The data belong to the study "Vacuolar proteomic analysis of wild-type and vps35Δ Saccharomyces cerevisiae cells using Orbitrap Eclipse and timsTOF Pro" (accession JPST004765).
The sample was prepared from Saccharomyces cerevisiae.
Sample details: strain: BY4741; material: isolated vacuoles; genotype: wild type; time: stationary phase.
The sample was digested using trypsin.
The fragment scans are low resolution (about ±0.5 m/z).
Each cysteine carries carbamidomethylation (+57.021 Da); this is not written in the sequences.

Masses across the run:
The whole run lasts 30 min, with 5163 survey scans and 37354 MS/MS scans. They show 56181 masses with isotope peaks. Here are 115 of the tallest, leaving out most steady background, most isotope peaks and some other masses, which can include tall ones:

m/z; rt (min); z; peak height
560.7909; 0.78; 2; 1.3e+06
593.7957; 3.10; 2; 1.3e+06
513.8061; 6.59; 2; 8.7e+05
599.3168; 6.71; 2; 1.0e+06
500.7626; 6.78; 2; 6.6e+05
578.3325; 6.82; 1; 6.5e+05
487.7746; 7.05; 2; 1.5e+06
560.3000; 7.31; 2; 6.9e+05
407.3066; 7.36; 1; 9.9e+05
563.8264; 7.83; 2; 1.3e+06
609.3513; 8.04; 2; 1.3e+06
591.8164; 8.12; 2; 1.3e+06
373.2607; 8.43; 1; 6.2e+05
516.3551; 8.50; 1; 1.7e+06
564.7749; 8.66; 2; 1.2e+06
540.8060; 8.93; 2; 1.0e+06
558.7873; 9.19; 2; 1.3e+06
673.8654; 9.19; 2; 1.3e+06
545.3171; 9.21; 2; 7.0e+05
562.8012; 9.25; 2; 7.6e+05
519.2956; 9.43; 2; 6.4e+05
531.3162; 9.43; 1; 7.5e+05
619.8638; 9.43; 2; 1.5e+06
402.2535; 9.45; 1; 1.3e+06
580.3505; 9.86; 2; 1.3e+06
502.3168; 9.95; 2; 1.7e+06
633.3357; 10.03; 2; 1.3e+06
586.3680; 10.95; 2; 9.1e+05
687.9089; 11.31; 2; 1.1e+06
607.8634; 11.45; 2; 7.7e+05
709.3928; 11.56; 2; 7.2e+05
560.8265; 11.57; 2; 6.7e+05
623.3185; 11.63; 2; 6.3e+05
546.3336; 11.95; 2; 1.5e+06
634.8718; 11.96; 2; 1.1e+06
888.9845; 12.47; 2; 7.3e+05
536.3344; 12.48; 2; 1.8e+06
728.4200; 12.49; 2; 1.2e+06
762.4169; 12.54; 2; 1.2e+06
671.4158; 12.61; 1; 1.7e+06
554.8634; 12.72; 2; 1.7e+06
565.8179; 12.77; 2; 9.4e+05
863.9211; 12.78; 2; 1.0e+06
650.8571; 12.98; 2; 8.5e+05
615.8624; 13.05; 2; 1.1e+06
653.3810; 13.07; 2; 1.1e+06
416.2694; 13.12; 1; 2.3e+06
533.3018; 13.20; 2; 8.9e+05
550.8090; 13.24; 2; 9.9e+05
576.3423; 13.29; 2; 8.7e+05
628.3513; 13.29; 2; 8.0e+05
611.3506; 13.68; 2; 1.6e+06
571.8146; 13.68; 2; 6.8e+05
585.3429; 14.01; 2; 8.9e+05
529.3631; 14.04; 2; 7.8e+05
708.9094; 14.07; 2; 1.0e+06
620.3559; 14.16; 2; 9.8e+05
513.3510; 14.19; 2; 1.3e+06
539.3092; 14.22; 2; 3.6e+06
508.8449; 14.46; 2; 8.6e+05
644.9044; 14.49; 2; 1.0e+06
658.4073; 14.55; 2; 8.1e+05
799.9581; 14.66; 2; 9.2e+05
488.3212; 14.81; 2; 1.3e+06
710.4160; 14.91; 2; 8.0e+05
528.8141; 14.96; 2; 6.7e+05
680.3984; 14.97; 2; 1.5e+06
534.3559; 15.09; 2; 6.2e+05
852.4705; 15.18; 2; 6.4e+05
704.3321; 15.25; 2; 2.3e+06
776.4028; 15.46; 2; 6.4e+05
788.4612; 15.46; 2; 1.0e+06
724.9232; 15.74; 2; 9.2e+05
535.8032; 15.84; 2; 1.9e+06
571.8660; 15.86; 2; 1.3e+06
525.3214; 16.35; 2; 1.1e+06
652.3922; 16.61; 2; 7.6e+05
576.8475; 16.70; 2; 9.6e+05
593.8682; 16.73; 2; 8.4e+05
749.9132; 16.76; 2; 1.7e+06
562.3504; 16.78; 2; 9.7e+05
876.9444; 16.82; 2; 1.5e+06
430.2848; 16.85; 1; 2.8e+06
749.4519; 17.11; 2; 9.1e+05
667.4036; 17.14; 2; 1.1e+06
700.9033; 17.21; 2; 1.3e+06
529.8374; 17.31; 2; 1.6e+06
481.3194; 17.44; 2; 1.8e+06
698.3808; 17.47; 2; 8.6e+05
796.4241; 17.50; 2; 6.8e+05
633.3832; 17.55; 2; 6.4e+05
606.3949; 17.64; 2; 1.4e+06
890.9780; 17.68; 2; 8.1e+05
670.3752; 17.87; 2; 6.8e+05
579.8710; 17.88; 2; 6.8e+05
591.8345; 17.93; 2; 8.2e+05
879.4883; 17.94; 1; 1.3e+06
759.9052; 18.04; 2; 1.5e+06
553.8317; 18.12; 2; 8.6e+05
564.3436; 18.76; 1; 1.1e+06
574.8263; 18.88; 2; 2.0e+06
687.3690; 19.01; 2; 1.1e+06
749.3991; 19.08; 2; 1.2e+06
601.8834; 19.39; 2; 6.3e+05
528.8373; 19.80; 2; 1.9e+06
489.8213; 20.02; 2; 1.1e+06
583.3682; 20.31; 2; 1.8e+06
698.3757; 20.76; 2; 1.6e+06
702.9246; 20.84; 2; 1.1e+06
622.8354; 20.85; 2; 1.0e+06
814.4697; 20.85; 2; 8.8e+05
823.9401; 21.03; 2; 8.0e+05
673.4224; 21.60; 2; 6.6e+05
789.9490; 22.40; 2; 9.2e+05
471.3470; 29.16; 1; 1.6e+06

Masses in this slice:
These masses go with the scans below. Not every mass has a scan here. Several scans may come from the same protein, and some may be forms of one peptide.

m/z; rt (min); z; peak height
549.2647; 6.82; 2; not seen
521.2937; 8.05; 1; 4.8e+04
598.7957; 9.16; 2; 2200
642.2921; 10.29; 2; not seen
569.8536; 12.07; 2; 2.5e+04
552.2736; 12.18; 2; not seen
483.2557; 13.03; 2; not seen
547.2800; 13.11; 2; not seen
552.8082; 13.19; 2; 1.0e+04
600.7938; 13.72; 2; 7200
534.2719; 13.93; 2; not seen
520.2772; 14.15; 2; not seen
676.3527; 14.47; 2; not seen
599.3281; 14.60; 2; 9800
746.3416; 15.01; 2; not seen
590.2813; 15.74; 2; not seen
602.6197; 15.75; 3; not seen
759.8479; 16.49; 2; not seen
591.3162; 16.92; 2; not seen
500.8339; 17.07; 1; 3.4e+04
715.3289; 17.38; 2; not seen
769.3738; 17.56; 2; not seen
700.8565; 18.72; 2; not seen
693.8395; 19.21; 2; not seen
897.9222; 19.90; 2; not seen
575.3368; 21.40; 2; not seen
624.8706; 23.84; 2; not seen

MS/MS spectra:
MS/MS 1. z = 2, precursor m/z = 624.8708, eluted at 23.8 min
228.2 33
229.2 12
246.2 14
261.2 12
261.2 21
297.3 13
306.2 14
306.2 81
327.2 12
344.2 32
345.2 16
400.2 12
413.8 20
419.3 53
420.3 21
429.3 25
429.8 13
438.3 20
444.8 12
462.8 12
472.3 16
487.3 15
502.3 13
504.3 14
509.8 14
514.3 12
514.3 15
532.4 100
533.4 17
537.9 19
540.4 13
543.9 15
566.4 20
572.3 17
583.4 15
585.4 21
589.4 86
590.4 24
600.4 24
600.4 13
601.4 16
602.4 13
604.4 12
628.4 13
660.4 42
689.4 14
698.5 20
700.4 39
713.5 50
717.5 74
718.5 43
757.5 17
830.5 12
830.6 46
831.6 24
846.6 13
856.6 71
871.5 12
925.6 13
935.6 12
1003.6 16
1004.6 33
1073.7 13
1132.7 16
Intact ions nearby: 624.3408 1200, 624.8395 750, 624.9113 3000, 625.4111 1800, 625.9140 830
Assignments: 246.2 = y2, 589.4 = y5, 717.5 = y6, 830.6 = y7, 472.3 = y8++, 306.2 = b3, 419.3 = b4, 532.4 = b5, 660.4 = b6, 757.5 = b7, 856.6 = b8, 1003.6 = b9, 228.2 = y2-H2O, 572.3 = y5-NH3, 700.4 = y6-NH3, 1073.7 = y9-NH3, 514.3 = b5-H2O, 504.3 = a5, 533.4 = b5 isotope, 590.4 = y5 isotope, 718.5 = y6 isotope, 831.6 = y7 isotope
Ranked matches: {"TGFILKPVFQV": 0.99}

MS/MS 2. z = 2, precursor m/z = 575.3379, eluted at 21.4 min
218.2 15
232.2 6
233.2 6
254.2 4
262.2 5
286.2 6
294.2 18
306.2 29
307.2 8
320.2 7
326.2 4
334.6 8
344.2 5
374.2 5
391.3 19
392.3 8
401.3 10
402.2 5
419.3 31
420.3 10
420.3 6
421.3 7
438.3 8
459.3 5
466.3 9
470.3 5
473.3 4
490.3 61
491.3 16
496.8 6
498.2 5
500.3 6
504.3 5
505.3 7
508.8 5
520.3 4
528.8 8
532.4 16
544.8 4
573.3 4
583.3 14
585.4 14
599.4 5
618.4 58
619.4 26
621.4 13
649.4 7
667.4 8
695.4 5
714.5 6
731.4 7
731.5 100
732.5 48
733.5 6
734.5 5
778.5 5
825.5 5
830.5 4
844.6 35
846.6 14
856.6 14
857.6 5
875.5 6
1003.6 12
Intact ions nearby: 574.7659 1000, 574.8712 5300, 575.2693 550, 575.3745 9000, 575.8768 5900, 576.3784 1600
Compared with scan 1, this peptide measures about 99.07 Da lighter. Shared peaks include scan 1's b3, b4, b5, b8 and b9. Shifted by that mass: scan 1's y5 to 490.3 (y4 here), y6 to 618.4 (y5 here), y7 to 731.5 (y6 here).
Assignments: 294.2 = y2, 490.3 = y4, 618.4 = y5, 731.5 = y6, 844.6 = y7, 306.2 = b3, 419.3 = b4, 532.4 = b5, 856.6 = b8, 1003.6 = b9, 473.3 = y4-NH3, 714.5 = y6-NH3, 401.3 = b4-H2O, 391.3 = a4, 504.3 = a5, 420.3 = b4 isotope, 491.3 = y4 isotope, 619.4 = y5 isotope, 732.5 = y6 isotope, 857.6 = b8 isotope
Ranked matches: {"TGFILKPVFQ": 0.99}

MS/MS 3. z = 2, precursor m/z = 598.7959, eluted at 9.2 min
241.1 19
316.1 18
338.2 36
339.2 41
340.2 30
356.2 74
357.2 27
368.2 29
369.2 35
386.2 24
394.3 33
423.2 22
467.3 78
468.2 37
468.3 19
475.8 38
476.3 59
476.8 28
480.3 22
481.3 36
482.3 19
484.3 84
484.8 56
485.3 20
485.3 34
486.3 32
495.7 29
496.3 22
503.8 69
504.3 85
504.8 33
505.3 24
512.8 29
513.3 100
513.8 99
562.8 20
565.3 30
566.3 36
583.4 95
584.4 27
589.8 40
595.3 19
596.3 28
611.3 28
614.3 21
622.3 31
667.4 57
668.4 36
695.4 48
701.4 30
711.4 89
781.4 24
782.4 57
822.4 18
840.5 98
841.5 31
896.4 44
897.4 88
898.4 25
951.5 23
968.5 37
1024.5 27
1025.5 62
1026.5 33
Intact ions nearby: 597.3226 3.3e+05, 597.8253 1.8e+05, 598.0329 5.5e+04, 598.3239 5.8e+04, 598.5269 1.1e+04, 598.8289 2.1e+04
Assignments: 356.2 = y3, 484.3 = y4, 583.4 = y5, 711.4 = y6, 840.5 = y7, 968.5 = y8, 484.8 = y8++, 357.2 = b3, 614.3 = b5, 565.3 = y5-H2O, 822.4 = y7-H2O, 951.5 = y8-NH3, 339.2 = b3-H2O, 596.3 = b5-H2O, 695.4 = b6-H2O, 589.8 = precursor-H2O++, 584.4 = y5 isotope
Ranked matches: {"EVQEQVQHTV": 0.99}

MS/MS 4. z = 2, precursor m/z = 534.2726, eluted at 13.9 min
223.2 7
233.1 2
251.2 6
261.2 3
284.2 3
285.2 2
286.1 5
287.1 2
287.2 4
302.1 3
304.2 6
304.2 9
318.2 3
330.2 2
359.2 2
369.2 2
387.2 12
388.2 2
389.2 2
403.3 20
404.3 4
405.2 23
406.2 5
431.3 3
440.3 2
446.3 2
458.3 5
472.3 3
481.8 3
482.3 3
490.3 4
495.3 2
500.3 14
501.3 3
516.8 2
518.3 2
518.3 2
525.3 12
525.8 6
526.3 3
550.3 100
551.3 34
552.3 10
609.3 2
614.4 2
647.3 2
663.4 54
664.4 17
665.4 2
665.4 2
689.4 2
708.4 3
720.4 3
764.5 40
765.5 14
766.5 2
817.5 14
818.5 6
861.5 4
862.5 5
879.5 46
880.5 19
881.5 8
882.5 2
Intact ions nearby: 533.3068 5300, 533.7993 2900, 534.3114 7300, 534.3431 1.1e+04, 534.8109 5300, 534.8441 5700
Assignments: 403.3 = y3, 550.3 = y4, 663.4 = y5, 764.5 = y6, 879.5 = y7, 405.2 = b4, 518.3 = b5, 665.4 = b6, 861.5 = y7-H2O, 862.5 = y7-NH3, 387.2 = b4-H2O, 500.3 = b5-H2O, 647.3 = b6-H2O, 490.3 = a5, 304.2 = y2 or b3, 525.3 = precursor-H2O++, 404.3 = y3 isotope, 406.2 = b4 isotope, 501.3 = b5-H2O isotope, 551.3 = y4 isotope, 664.4 = y5 isotope, 765.5 = y6 isotope, 880.5 = y7 isotope
Ranked matches: {"STDTIFVER": 0.99}

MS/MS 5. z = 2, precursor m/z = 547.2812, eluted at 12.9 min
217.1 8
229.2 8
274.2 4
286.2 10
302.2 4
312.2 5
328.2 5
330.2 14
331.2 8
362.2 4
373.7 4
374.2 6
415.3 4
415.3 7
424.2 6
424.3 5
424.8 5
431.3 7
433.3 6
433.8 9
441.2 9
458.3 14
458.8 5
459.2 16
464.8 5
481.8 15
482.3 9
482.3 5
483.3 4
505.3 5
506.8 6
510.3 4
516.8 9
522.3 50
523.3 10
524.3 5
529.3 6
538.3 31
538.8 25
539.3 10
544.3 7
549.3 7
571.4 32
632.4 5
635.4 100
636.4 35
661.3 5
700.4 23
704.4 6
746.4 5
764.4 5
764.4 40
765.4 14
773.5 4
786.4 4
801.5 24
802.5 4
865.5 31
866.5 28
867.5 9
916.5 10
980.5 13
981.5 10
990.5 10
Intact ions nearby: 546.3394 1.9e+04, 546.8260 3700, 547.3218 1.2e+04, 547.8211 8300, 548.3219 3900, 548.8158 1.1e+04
Assignments: 274.2 = y2, 522.3 = y4, 635.4 = y5, 764.4 = y6, 865.5 = y7, 433.3 = y7++, 980.5 = y8, 229.2 = b2, 330.2 = b3, 459.2 = b4, 505.3 = y4-NH3, 746.4 = y6-H2O, 481.8 = y8-H2O++, 312.2 = b3-H2O, 441.2 = b4-H2O, 302.2 = a3, 431.3 = a4, 544.3 = a5, 538.3 = precursor-H2O++, 523.3 = y4 isotope, 636.4 = y5 isotope, 765.4 = y6 isotope, 981.5 = y8 isotope
Ranked matches: {"LDTELTM[Oxidation]VR": 0.99}

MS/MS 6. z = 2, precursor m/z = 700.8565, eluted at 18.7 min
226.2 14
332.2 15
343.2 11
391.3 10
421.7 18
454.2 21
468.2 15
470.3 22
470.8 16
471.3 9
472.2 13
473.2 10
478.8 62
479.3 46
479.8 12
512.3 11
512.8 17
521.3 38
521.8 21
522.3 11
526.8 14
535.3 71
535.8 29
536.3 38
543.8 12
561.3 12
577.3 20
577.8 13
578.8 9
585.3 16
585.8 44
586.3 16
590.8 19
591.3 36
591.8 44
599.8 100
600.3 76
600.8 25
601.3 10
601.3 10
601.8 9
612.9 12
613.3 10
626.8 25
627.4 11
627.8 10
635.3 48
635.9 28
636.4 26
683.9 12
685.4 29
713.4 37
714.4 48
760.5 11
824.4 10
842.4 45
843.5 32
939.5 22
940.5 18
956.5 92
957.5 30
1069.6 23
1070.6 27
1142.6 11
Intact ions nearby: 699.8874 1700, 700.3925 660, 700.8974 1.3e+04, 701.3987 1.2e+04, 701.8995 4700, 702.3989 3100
Assignments: 332.2 = y3, 226.2 = b2, 471.3 = b4, 600.3 = b5, 713.4 = b6, 842.4 = b7, 956.5 = b8, 478.8 = b8++, 1069.6 = b9, 535.3 = b9++, 599.8 = b10++, 635.3 = b11++, 454.2 = b4-NH3, 824.4 = b7-H2O, 939.5 = b8-NH3, 685.4 = a6, 957.5 = b8 isotope
Ranked matches: {"KPMNEIENLEAL": 0.99}

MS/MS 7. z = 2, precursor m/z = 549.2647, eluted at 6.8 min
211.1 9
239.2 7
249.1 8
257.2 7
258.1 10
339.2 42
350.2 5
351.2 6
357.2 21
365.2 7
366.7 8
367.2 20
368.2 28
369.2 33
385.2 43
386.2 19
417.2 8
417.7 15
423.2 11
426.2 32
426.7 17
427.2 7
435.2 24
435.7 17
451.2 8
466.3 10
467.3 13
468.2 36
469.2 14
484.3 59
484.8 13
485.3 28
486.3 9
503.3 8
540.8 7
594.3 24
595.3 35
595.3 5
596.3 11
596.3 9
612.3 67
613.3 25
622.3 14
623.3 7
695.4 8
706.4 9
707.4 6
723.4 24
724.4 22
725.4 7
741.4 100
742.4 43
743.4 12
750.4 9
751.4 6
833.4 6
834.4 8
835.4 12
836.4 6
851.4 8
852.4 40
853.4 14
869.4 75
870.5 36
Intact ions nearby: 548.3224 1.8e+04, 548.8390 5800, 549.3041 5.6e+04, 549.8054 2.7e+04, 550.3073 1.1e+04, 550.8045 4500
Against scan 3, this peptide measures about 99.06 Da lighter. The peaks in common include scan 3's b3. Moved by the same mass: that scan's y3 to 257.2 (y2 here), y4 to 385.2 (y3 here), y5 to 484.3 (y4 here), y6 to 612.3 (y5 here), y7 to 741.4 (y6 here).
Assignments: 257.2 = y2, 385.2 = y3, 484.3 = y4, 612.3 = y5, 741.4 = y6, 869.4 = y7, 435.2 = y7++, 484.8 = y8++, 357.2 = b3, 239.2 = y2-H2O, 367.2 = y3-H2O, 368.2 = y3-NH3, 466.3 = y4-H2O, 467.3 = y4-NH3, 594.3 = y5-H2O, 723.4 = y6-H2O, 851.4 = y7-H2O, 211.1 = b2-H2O, 339.2 = b3-H2O, 468.2 = b4-H2O, 695.4 = b6-H2O, 613.3 = y5 isotope, 742.4 = y6 isotope, 870.5 = y7 isotope
Ranked matches: {"EVQEQVQHT": 0.99}

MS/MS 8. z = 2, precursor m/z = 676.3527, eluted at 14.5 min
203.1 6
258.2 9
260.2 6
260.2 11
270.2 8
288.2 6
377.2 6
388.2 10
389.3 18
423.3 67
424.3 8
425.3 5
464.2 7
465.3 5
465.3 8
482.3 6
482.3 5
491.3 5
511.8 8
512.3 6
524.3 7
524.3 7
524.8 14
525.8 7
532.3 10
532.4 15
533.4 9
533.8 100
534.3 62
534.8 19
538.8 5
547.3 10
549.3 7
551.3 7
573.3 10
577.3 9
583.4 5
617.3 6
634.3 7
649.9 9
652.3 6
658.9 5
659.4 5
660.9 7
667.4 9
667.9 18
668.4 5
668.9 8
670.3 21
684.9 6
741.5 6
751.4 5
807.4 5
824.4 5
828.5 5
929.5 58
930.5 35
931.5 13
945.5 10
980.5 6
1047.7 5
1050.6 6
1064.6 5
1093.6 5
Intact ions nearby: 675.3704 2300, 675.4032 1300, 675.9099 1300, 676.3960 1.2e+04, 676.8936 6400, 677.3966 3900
Assignments: 260.2 = y2, 389.3 = y3, 929.5 = y8, 465.3 = y8++, 533.8 = y9++, 583.4 = y10++, 423.3 = b3, 524.8 = y9-H2O++, 617.3 = b5-H2O, 945.5 = b8-H2O, 258.2 = a2, 1064.6 = a9, 667.4 = precursor-H2O++, 424.3 = b3 isotope, 930.5 = y8 isotope
Ranked matches: {"WVHPDNITELK": 0.98}

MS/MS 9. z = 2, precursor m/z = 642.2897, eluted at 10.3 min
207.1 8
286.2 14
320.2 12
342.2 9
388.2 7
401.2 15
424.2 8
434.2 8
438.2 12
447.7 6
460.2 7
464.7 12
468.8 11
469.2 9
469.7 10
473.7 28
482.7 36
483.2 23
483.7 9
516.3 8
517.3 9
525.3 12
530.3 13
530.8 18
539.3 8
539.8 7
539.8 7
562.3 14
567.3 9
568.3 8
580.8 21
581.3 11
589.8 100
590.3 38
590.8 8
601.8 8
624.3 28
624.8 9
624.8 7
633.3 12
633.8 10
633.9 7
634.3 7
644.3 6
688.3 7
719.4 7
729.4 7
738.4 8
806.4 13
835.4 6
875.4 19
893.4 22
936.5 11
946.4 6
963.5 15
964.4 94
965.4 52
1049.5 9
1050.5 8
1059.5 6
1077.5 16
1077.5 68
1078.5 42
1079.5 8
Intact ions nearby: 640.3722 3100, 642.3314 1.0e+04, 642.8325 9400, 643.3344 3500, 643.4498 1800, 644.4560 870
Assignments: 207.1 = y2, 320.2 = y3, 562.3 = b4, 806.4 = b6, 893.4 = b7, 964.4 = b8, 482.7 = b8++, 1077.5 = b9, 539.3 = b9++, 589.8 = b10++, 460.2 = y5-H2O, 388.2 = b3-H2O, 875.4 = b7-H2O, 946.4 = b8-H2O, 1059.5 = b9-H2O, 936.5 = a8, 1049.5 = a9, 633.3 = precursor-H2O++, 965.4 = b8 isotope, 1078.5 = b9 isotope
Ranked matches: {"EFEREDSAITS": 0.99}

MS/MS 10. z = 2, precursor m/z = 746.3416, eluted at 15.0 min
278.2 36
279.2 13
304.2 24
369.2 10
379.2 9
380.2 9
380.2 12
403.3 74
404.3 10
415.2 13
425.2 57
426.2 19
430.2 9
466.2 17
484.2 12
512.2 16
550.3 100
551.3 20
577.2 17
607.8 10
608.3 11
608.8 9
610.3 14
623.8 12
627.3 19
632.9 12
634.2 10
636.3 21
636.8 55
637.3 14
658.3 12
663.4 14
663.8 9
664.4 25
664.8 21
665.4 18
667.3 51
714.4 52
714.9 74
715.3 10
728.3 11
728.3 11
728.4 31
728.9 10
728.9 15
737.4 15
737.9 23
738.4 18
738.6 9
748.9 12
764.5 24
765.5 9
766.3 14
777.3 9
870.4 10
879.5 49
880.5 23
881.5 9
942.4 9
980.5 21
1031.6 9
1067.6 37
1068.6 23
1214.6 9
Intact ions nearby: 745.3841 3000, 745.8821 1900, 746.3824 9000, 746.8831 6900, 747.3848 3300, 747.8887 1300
Relative to scan 4, the neutral mass is about 424.14 Da heavier. The peaks in common include scan 4's y3, y4, y5, y6 and y7. Shifted by that mass: that scan's b5 to 942.4 (b9 here).
Assignments: 304.2 = y2, 403.3 = y3, 550.3 = y4, 663.4 = y5, 764.5 = y6, 879.5 = y7, 980.5 = y8, 1067.6 = y9, 1214.6 = y10, 607.8 = y10++, 636.3 = y11++, 664.8 = y12++, 278.2 = b3, 425.2 = b4, 512.2 = b5, 728.4 = b7, 942.4 = b9, 484.2 = a5, 737.4 = precursor-H2O++, 404.3 = y3 isotope, 426.2 = b4 isotope, 551.3 = y4 isotope, 765.5 = y6 isotope, 880.5 = y7 isotope, 1068.6 = y9 isotope
Ranked matches: {"YGGM[Oxidation]STDTIFVER": 0.99}

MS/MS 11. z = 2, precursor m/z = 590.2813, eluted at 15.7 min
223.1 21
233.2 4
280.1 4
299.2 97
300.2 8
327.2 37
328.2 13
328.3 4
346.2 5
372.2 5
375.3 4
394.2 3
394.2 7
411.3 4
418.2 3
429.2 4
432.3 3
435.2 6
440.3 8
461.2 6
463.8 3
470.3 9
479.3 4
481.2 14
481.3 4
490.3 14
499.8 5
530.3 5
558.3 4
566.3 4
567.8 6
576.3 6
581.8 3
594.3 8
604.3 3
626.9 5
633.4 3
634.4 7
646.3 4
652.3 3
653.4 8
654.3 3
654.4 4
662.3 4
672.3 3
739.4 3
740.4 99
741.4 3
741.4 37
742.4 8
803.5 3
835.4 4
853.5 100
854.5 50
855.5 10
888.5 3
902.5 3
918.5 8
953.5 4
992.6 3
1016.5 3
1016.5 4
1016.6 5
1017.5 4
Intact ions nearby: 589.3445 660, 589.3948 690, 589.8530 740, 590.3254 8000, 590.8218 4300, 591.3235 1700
Assignments: 375.3 = y3, 490.3 = y4, 653.4 = y5, 740.4 = y6, 853.5 = y7, 1016.6 = y8, 327.2 = b2, 440.3 = b3, 835.4 = y7-H2O, 672.3 = b5-H2O, 299.2 = a2, 662.3 = a5, 654.3 = y5 isotope, 741.4 = y6 isotope, 854.5 = y7 isotope, 1017.5 = y8 isotope
Ranked matches: {"YYISYDDLK": 0.99}

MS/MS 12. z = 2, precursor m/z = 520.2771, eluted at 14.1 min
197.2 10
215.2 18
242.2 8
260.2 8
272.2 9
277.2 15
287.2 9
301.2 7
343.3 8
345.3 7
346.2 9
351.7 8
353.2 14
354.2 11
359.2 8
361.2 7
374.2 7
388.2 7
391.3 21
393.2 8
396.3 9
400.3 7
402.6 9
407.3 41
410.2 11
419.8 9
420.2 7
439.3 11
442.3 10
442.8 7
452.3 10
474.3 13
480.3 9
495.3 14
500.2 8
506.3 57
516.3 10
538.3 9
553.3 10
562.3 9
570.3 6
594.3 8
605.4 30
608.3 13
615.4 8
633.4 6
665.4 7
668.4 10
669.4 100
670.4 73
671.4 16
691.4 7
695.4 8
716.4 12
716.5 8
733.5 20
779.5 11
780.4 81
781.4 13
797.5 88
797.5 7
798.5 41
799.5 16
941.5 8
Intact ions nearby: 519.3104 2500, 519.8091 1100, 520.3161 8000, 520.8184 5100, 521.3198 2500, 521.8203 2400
Assignments: 260.2 = y2, 407.3 = y3, 506.3 = y4, 669.4 = y5, 797.5 = y6, 633.4 = b5, 780.4 = b6, 242.2 = y2-H2O, 353.2 = b3-H2O, 516.3 = b4-H2O, 615.4 = b5-H2O, 215.2 = a2, 343.3 = a3, 605.4 = a5, 781.4 = b6 isotope
Ranked matches: {"EIQYVM[Oxidation]LK": 0.99}

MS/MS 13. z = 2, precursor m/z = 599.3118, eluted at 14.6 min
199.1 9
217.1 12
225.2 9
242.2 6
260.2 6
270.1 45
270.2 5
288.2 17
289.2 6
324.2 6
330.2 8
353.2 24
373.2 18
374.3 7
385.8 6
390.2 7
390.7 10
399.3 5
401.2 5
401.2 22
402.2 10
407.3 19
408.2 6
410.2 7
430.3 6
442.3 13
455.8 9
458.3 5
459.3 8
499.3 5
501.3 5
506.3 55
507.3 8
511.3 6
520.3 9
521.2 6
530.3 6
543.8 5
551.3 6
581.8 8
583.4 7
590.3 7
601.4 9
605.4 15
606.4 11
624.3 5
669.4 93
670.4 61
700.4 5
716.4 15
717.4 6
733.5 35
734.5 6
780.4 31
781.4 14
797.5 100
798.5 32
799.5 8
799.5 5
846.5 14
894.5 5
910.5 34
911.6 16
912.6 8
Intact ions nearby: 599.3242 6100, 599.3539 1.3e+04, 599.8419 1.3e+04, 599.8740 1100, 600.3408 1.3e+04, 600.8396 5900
Against scan 12, the neutral mass is about 158.07 Da heavier. Recurring here: that scan's y3, y4, y5 and y6.
Assignments: 407.3 = y3, 506.3 = y4, 669.4 = y5, 797.5 = y6, 399.3 = y6++, 910.5 = y7, 455.8 = y7++, 520.3 = y8++, 288.2 = b3, 401.2 = b4, 242.2 = y2-H2O, 390.2 = y3-NH3, 780.4 = y6-NH3, 270.1 = b3-H2O, 511.3 = b5-H2O, 373.2 = a4, 501.3 = a5, 590.3 = precursor-H2O++, 408.2 = y3 isotope, 507.3 = y4 isotope, 781.4 = y6-NH3 isotope, 798.5 = y6 isotope, 911.6 = y7 isotope
Ranked matches: {"ASEIQYVM[Oxidation]LK": 0.99}

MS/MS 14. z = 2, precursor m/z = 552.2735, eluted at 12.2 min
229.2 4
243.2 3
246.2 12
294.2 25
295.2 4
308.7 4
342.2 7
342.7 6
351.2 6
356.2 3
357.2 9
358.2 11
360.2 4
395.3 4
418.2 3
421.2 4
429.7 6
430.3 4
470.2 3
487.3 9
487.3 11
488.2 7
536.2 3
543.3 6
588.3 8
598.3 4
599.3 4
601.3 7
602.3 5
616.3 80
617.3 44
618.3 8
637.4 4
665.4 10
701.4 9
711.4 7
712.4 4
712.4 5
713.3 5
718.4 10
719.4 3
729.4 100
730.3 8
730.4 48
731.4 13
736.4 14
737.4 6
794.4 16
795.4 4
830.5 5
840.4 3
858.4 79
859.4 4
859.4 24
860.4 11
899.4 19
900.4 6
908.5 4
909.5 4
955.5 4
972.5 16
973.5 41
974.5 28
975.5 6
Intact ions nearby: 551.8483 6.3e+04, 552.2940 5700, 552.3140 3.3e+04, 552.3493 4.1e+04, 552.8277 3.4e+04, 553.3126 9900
Assignments: 246.2 = y2, 617.3 = y5, 731.4 = y6, 487.3 = b4, 616.3 = b5, 729.4 = b6, 858.4 = b7, 972.5 = b8, 229.2 = y2-NH3, 357.2 = y3-H2O, 358.2 = y3-NH3, 713.3 = y6-H2O, 356.2 = b3-NH3, 598.3 = b5-H2O, 711.4 = b6-H2O, 840.4 = b7-H2O, 955.5 = b8-NH3, 588.3 = a5, 701.4 = a6, 830.5 = a7, 543.3 = precursor-H2O++, 618.3 = y5 isotope, 730.3 = b6 isotope, 859.4 = b7 isotope
Ranked matches: {"KPM[Oxidation]NEIENL": 0.99}

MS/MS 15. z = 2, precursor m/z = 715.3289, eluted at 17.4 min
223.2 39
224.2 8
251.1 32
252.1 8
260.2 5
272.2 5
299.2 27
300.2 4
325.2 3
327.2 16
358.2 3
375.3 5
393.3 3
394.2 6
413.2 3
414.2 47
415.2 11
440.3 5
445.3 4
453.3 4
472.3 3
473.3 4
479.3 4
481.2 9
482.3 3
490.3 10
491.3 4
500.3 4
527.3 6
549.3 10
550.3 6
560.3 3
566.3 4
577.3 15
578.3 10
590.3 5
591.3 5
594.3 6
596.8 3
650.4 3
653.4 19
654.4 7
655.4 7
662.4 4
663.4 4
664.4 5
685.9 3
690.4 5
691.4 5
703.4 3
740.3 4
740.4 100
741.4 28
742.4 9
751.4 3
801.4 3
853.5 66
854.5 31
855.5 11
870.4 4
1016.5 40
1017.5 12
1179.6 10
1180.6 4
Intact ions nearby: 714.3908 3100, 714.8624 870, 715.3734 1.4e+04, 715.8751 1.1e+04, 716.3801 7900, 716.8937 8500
Relative to scan 11, the neutral mass is about 250.10 Da heavier. The peaks in common include that scan's y3, y4, y5, y6, y7 and y8. Shifted by that mass: scan 11's b2 to 577.3 (b4 here), b3 to 690.4 (b5 here).
Assignments: 260.2 = y2, 375.3 = y3, 490.3 = y4, 653.4 = y5, 327.2 = y5++, 740.4 = y6, 853.5 = y7, 1016.5 = y8, 1179.6 = y9, 590.3 = y9++, 251.1 = b2, 414.2 = b3, 577.3 = b4, 690.4 = b5, 358.2 = y3-NH3, 472.3 = y4-H2O, 473.3 = y4-NH3, 223.2 = a2, 549.3 = a4, 662.4 = a5, 415.2 = b3 isotope, 491.3 = y4 isotope, 654.4 = y5 isotope, 741.4 = y6 isotope, 854.5 = y7 isotope, 1017.5 = y8 isotope, 1180.6 = y9 isotope
Ranked matches: {"SYYYISYDDLK": 0.99}

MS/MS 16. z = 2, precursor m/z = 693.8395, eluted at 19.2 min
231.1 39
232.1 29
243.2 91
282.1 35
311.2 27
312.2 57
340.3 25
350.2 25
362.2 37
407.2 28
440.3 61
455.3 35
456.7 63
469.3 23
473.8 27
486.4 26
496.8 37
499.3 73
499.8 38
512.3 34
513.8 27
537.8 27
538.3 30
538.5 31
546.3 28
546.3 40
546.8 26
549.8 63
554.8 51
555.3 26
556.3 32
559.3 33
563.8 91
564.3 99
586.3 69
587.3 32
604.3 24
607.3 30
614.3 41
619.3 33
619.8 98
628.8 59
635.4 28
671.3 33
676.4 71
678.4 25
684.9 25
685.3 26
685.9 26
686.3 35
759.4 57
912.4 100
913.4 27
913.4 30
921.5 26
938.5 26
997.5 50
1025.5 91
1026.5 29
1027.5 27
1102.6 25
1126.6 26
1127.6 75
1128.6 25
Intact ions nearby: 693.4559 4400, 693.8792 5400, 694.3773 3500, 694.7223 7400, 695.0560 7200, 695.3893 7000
Assignments: 362.2 = y3, 938.5 = y8, 350.2 = b2, 586.3 = b4, 912.4 = b7, 1025.5 = b8, 1126.6 = b9, 921.5 = y8-NH3, 684.9 = precursor-H2O++, 587.3 = b4 isotope, 913.4 = b7 isotope, 1026.5 = b8 isotope
Ranked matches: {"YWVHPDNITEL": 0.95}

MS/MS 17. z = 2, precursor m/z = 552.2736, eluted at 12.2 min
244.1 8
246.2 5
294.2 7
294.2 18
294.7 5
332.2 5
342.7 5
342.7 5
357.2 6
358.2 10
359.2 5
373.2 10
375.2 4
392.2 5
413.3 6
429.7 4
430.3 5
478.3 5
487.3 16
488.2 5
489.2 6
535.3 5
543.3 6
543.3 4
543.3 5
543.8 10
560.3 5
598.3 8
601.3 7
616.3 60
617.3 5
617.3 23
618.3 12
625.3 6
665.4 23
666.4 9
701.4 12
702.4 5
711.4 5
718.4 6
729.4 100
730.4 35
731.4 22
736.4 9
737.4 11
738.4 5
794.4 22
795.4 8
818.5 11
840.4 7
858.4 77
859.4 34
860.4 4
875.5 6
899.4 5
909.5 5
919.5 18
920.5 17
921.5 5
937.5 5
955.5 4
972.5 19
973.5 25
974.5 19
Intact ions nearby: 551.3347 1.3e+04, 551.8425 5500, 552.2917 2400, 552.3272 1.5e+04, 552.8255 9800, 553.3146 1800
Same precursor as scan 14 and at about the same time. The peaks in common include scan 14's b4, b5, b6, b7, b8, y2, y5 and y6.
Assignments: 246.2 = y2, 375.2 = y3, 617.3 = y5, 731.4 = y6, 373.2 = b3, 487.3 = b4, 244.1 = b4++, 616.3 = b5, 729.4 = b6, 858.4 = b7, 972.5 = b8, 357.2 = y3-H2O, 358.2 = y3-NH3, 598.3 = b5-H2O, 711.4 = b6-H2O, 840.4 = b7-H2O, 955.5 = b8-NH3, 701.4 = a6, 543.3 = precursor-H2O++, 618.3 = y5 isotope, 730.4 = b6 isotope, 859.4 = b7 isotope
Ranked matches: {"KPM[Oxidation]NEIENL": 0.99}

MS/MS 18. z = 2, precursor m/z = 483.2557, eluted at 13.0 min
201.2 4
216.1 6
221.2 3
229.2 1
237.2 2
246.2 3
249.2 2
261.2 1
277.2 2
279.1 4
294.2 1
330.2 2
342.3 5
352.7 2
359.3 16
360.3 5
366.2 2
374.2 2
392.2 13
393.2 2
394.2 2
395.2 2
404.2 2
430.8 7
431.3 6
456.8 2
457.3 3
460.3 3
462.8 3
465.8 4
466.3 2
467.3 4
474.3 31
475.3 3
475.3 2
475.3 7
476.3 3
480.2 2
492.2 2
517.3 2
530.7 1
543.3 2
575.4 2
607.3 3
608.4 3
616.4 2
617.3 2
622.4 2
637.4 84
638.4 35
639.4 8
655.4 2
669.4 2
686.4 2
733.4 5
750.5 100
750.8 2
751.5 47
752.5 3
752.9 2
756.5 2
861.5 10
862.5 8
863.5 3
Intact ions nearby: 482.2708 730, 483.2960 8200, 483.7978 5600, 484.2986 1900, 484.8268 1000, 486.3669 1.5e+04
Assignments: 246.2 = y2, 359.3 = y3, 637.4 = y5, 750.5 = y6, 216.1 = b2, 492.2 = b4, 607.3 = b5, 342.3 = y3-NH3, 457.3 = y4-NH3, 733.4 = y6-NH3, 861.5 = y7-NH3, 360.3 = y3 isotope, 638.4 = y5 isotope
Ranked matches: {"SQLYDIAR": 0.99}

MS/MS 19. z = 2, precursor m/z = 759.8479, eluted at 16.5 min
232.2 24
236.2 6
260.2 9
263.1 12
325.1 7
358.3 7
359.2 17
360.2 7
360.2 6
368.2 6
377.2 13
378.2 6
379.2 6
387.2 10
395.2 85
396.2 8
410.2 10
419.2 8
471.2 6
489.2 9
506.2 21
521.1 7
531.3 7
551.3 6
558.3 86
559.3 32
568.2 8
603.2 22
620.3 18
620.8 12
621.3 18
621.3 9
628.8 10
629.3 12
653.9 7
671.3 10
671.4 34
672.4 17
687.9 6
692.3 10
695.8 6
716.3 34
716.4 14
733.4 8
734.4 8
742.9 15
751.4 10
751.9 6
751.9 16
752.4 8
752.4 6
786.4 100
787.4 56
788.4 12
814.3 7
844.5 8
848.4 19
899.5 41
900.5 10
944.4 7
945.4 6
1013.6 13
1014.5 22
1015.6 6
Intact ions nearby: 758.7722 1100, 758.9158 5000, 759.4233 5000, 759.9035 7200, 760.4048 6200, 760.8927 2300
Assignments: 232.2 = y2, 395.2 = y3, 558.3 = y4, 671.4 = y5, 786.4 = y6, 899.5 = y7, 1013.6 = y8, 628.8 = y10++, 263.1 = b2, 377.2 = b3, 506.2 = b4, 620.3 = b5, 733.4 = b6, 848.4 = b7, 359.2 = b3-H2O, 489.2 = b4-NH3, 603.2 = b5-NH3, 716.3 = b6-NH3, 944.4 = b8-NH3, 396.2 = y3 isotope, 559.3 = y4 isotope, 672.4 = y5 isotope, 787.4 = y6 isotope, 900.5 = y7 isotope
Ranked matches: {"FDNENLDLYYGR": 0.99}

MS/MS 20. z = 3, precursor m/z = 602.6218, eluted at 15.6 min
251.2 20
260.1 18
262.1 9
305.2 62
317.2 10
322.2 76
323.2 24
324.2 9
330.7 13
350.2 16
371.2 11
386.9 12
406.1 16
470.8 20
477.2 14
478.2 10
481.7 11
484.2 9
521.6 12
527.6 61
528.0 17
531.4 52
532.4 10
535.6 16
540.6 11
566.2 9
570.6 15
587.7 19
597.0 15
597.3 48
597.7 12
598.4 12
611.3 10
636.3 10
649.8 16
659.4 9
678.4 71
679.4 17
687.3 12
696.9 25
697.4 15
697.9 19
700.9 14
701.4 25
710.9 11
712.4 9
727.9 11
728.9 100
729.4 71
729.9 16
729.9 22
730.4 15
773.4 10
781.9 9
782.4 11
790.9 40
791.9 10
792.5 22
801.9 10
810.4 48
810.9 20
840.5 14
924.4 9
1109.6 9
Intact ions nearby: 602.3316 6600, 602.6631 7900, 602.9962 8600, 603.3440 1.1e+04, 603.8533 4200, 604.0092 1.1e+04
Assignments: 531.4 = y4, 678.4 = y5, 728.9 = y13++, 810.4 = y14++, 350.2 = b2, 611.3 = b5, 322.2 = a2, 597.0 = precursor-H2O+++, 532.4 = y4 isotope, 679.4 = y5 isotope
Ranked matches: {"WYGGM[Oxidation]STDTIFVERK": 0.99}

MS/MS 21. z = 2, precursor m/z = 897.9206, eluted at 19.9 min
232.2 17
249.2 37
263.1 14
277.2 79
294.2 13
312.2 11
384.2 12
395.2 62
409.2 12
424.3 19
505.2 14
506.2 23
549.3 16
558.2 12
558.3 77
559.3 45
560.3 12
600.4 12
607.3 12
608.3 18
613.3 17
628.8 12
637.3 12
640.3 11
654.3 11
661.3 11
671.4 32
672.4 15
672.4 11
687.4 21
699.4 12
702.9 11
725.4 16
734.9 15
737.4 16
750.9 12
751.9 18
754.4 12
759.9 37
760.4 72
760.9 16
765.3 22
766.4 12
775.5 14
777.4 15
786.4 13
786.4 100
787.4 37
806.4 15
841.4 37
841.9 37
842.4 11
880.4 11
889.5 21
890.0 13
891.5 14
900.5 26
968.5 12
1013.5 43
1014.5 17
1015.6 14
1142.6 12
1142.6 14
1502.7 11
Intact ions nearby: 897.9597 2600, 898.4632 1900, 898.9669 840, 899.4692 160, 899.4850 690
Relative to scan 19, this peptide measures about 276.15 Da heavier. The peaks in common include scan 19's y2, y3, y4, y5, y6, y8 and y10++.
Assignments: 232.2 = y2, 395.2 = y3, 558.3 = y4, 671.4 = y5, 786.4 = y6, 1013.5 = y8, 1142.6 = y9, 628.8 = y10++, 759.9 = y12++, 841.4 = y13++, 277.2 = b2, 424.3 = b3, 654.3 = y5-NH3, 765.3 = b6-NH3, 249.2 = a2, 754.4 = a6, 672.4 = y5 isotope, 766.4 = b6-NH3 isotope, 787.4 = y6 isotope, 1014.5 = y8 isotope
Ranked matches: {"IYFDNENLDLYYGR": 0.99}

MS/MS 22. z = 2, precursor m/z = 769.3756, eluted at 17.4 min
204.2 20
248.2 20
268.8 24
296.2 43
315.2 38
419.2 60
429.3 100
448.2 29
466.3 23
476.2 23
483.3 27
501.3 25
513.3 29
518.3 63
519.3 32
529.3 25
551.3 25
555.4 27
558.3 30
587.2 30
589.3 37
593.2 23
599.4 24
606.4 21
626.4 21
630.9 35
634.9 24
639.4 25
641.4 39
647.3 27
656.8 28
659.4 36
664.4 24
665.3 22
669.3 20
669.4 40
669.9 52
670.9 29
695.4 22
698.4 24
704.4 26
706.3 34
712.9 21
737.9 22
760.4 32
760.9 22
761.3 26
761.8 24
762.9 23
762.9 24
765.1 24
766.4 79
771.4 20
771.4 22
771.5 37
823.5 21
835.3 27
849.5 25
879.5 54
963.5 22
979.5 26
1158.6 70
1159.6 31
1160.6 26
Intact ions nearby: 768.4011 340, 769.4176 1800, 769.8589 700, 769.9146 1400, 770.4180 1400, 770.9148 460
Assignments: 419.2 = y3, 518.3 = y4, 665.3 = y5, 766.4 = y6, 879.5 = y7, 555.4 = y9++, 669.4 = y11++, 712.9 = y12++, 429.3 = b4, 659.4 = b6, 647.3 = y5-H2O, 296.2 = b3-H2O, 641.4 = b6-H2O, 760.4 = precursor-H2O++
Ranked matches: {"ISLDTELTM[Oxidation]VRED": 0.99}

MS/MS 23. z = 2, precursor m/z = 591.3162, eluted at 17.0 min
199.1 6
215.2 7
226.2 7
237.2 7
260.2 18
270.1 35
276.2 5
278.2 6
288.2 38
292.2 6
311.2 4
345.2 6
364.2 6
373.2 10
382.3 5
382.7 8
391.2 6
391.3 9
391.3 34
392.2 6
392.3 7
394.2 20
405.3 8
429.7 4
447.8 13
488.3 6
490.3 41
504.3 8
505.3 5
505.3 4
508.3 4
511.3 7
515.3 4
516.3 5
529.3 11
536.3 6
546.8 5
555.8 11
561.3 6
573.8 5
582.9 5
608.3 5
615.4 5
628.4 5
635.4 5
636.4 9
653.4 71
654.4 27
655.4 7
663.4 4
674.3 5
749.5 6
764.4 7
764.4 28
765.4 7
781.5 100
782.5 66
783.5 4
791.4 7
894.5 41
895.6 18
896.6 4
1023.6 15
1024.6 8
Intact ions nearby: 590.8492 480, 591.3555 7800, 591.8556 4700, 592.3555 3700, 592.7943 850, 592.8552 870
Compared with scan 13, this peptide measures about 15.99 Da lighter. Recurring here: scan 13's b3. Moved by the same mass: scan 13's y3 to 391.3, y4 to 490.3, y5 to 653.4, y6 to 781.5, y7 to 894.5.
Assignments: 260.2 = y2, 391.3 = y3, 490.3 = y4, 653.4 = y5, 781.5 = y6, 894.5 = y7, 447.8 = y7++, 1023.6 = y8, 555.8 = y9++, 288.2 = b3, 529.3 = b5, 791.4 = b7, 635.4 = y5-H2O, 636.4 = y5-NH3, 764.4 = y6-NH3, 270.1 = b3-H2O, 511.3 = b5-H2O, 674.3 = b6-H2O, 373.2 = a4 or y3-H2O, 392.2 = y3 isotope, 654.4 = y5 isotope, 765.4 = y6-NH3 isotope, 895.6 = y7 isotope, 1024.6 = y8 isotope
Ranked matches: {"ASEIQYVMLK": 0.99}

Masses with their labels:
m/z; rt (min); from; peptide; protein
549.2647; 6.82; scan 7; EVQEQVQHT; VTC4
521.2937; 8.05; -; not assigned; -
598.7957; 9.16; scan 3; EVQEQVQHTV; VTC4
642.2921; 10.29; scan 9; EFEREDSAITS; VTC4
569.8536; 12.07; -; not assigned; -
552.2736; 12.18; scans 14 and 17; KPM[Oxidation]NEIENL; VTC4
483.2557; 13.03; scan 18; SQLYDIAR; VTC4
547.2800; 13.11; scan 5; LDTELTM[Oxidation]VR; VTC4
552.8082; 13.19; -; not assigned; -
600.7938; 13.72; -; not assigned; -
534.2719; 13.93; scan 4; STDTIFVER; VTC4
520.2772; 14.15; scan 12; EIQYVM[Oxidation]LK; VTC4
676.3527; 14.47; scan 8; WVHPDNITELK; VTC4
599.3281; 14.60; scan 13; ASEIQYVM[Oxidation]LK; VTC4
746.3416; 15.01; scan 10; YGGM[Oxidation]STDTIFVER; VTC4
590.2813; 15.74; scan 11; YYISYDDLK; VTC4
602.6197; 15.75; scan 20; WYGGM[Oxidation]STDTIFVERK; VTC4
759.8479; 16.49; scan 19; FDNENLDLYYGR; VTC4
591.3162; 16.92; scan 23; ASEIQYVMLK; VTC4
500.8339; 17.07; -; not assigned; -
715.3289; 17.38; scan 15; SYYYISYDDLK; VTC4
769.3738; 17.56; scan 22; ISLDTELTM[Oxidation]VRED; VTC4
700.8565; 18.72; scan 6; KPMNEIENLEAL; VTC4
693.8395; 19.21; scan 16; YWVHPDNITEL; VTC4
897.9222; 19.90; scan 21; IYFDNENLDLYYGR; VTC4
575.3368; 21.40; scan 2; TGFILKPVFQ; VTC4
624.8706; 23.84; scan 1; TGFILKPVFQV; VTC4

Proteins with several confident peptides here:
- Scans 1, 2, 3, 4, 5, 6, 7, 8, 9, 10, 11, 12, 13, 14, 15, 16, 17, 18, 19, 20, 21, 22 and 23: 21 peptides of Vacuolar transporter chaperone complex subunit 4 (VTC4, P47075). These scans cover residues 16-26, 76-85, 138-148, 168-175, 201-212, 229-253, 267-281, 327-348 and 374-386 of its 721 residues.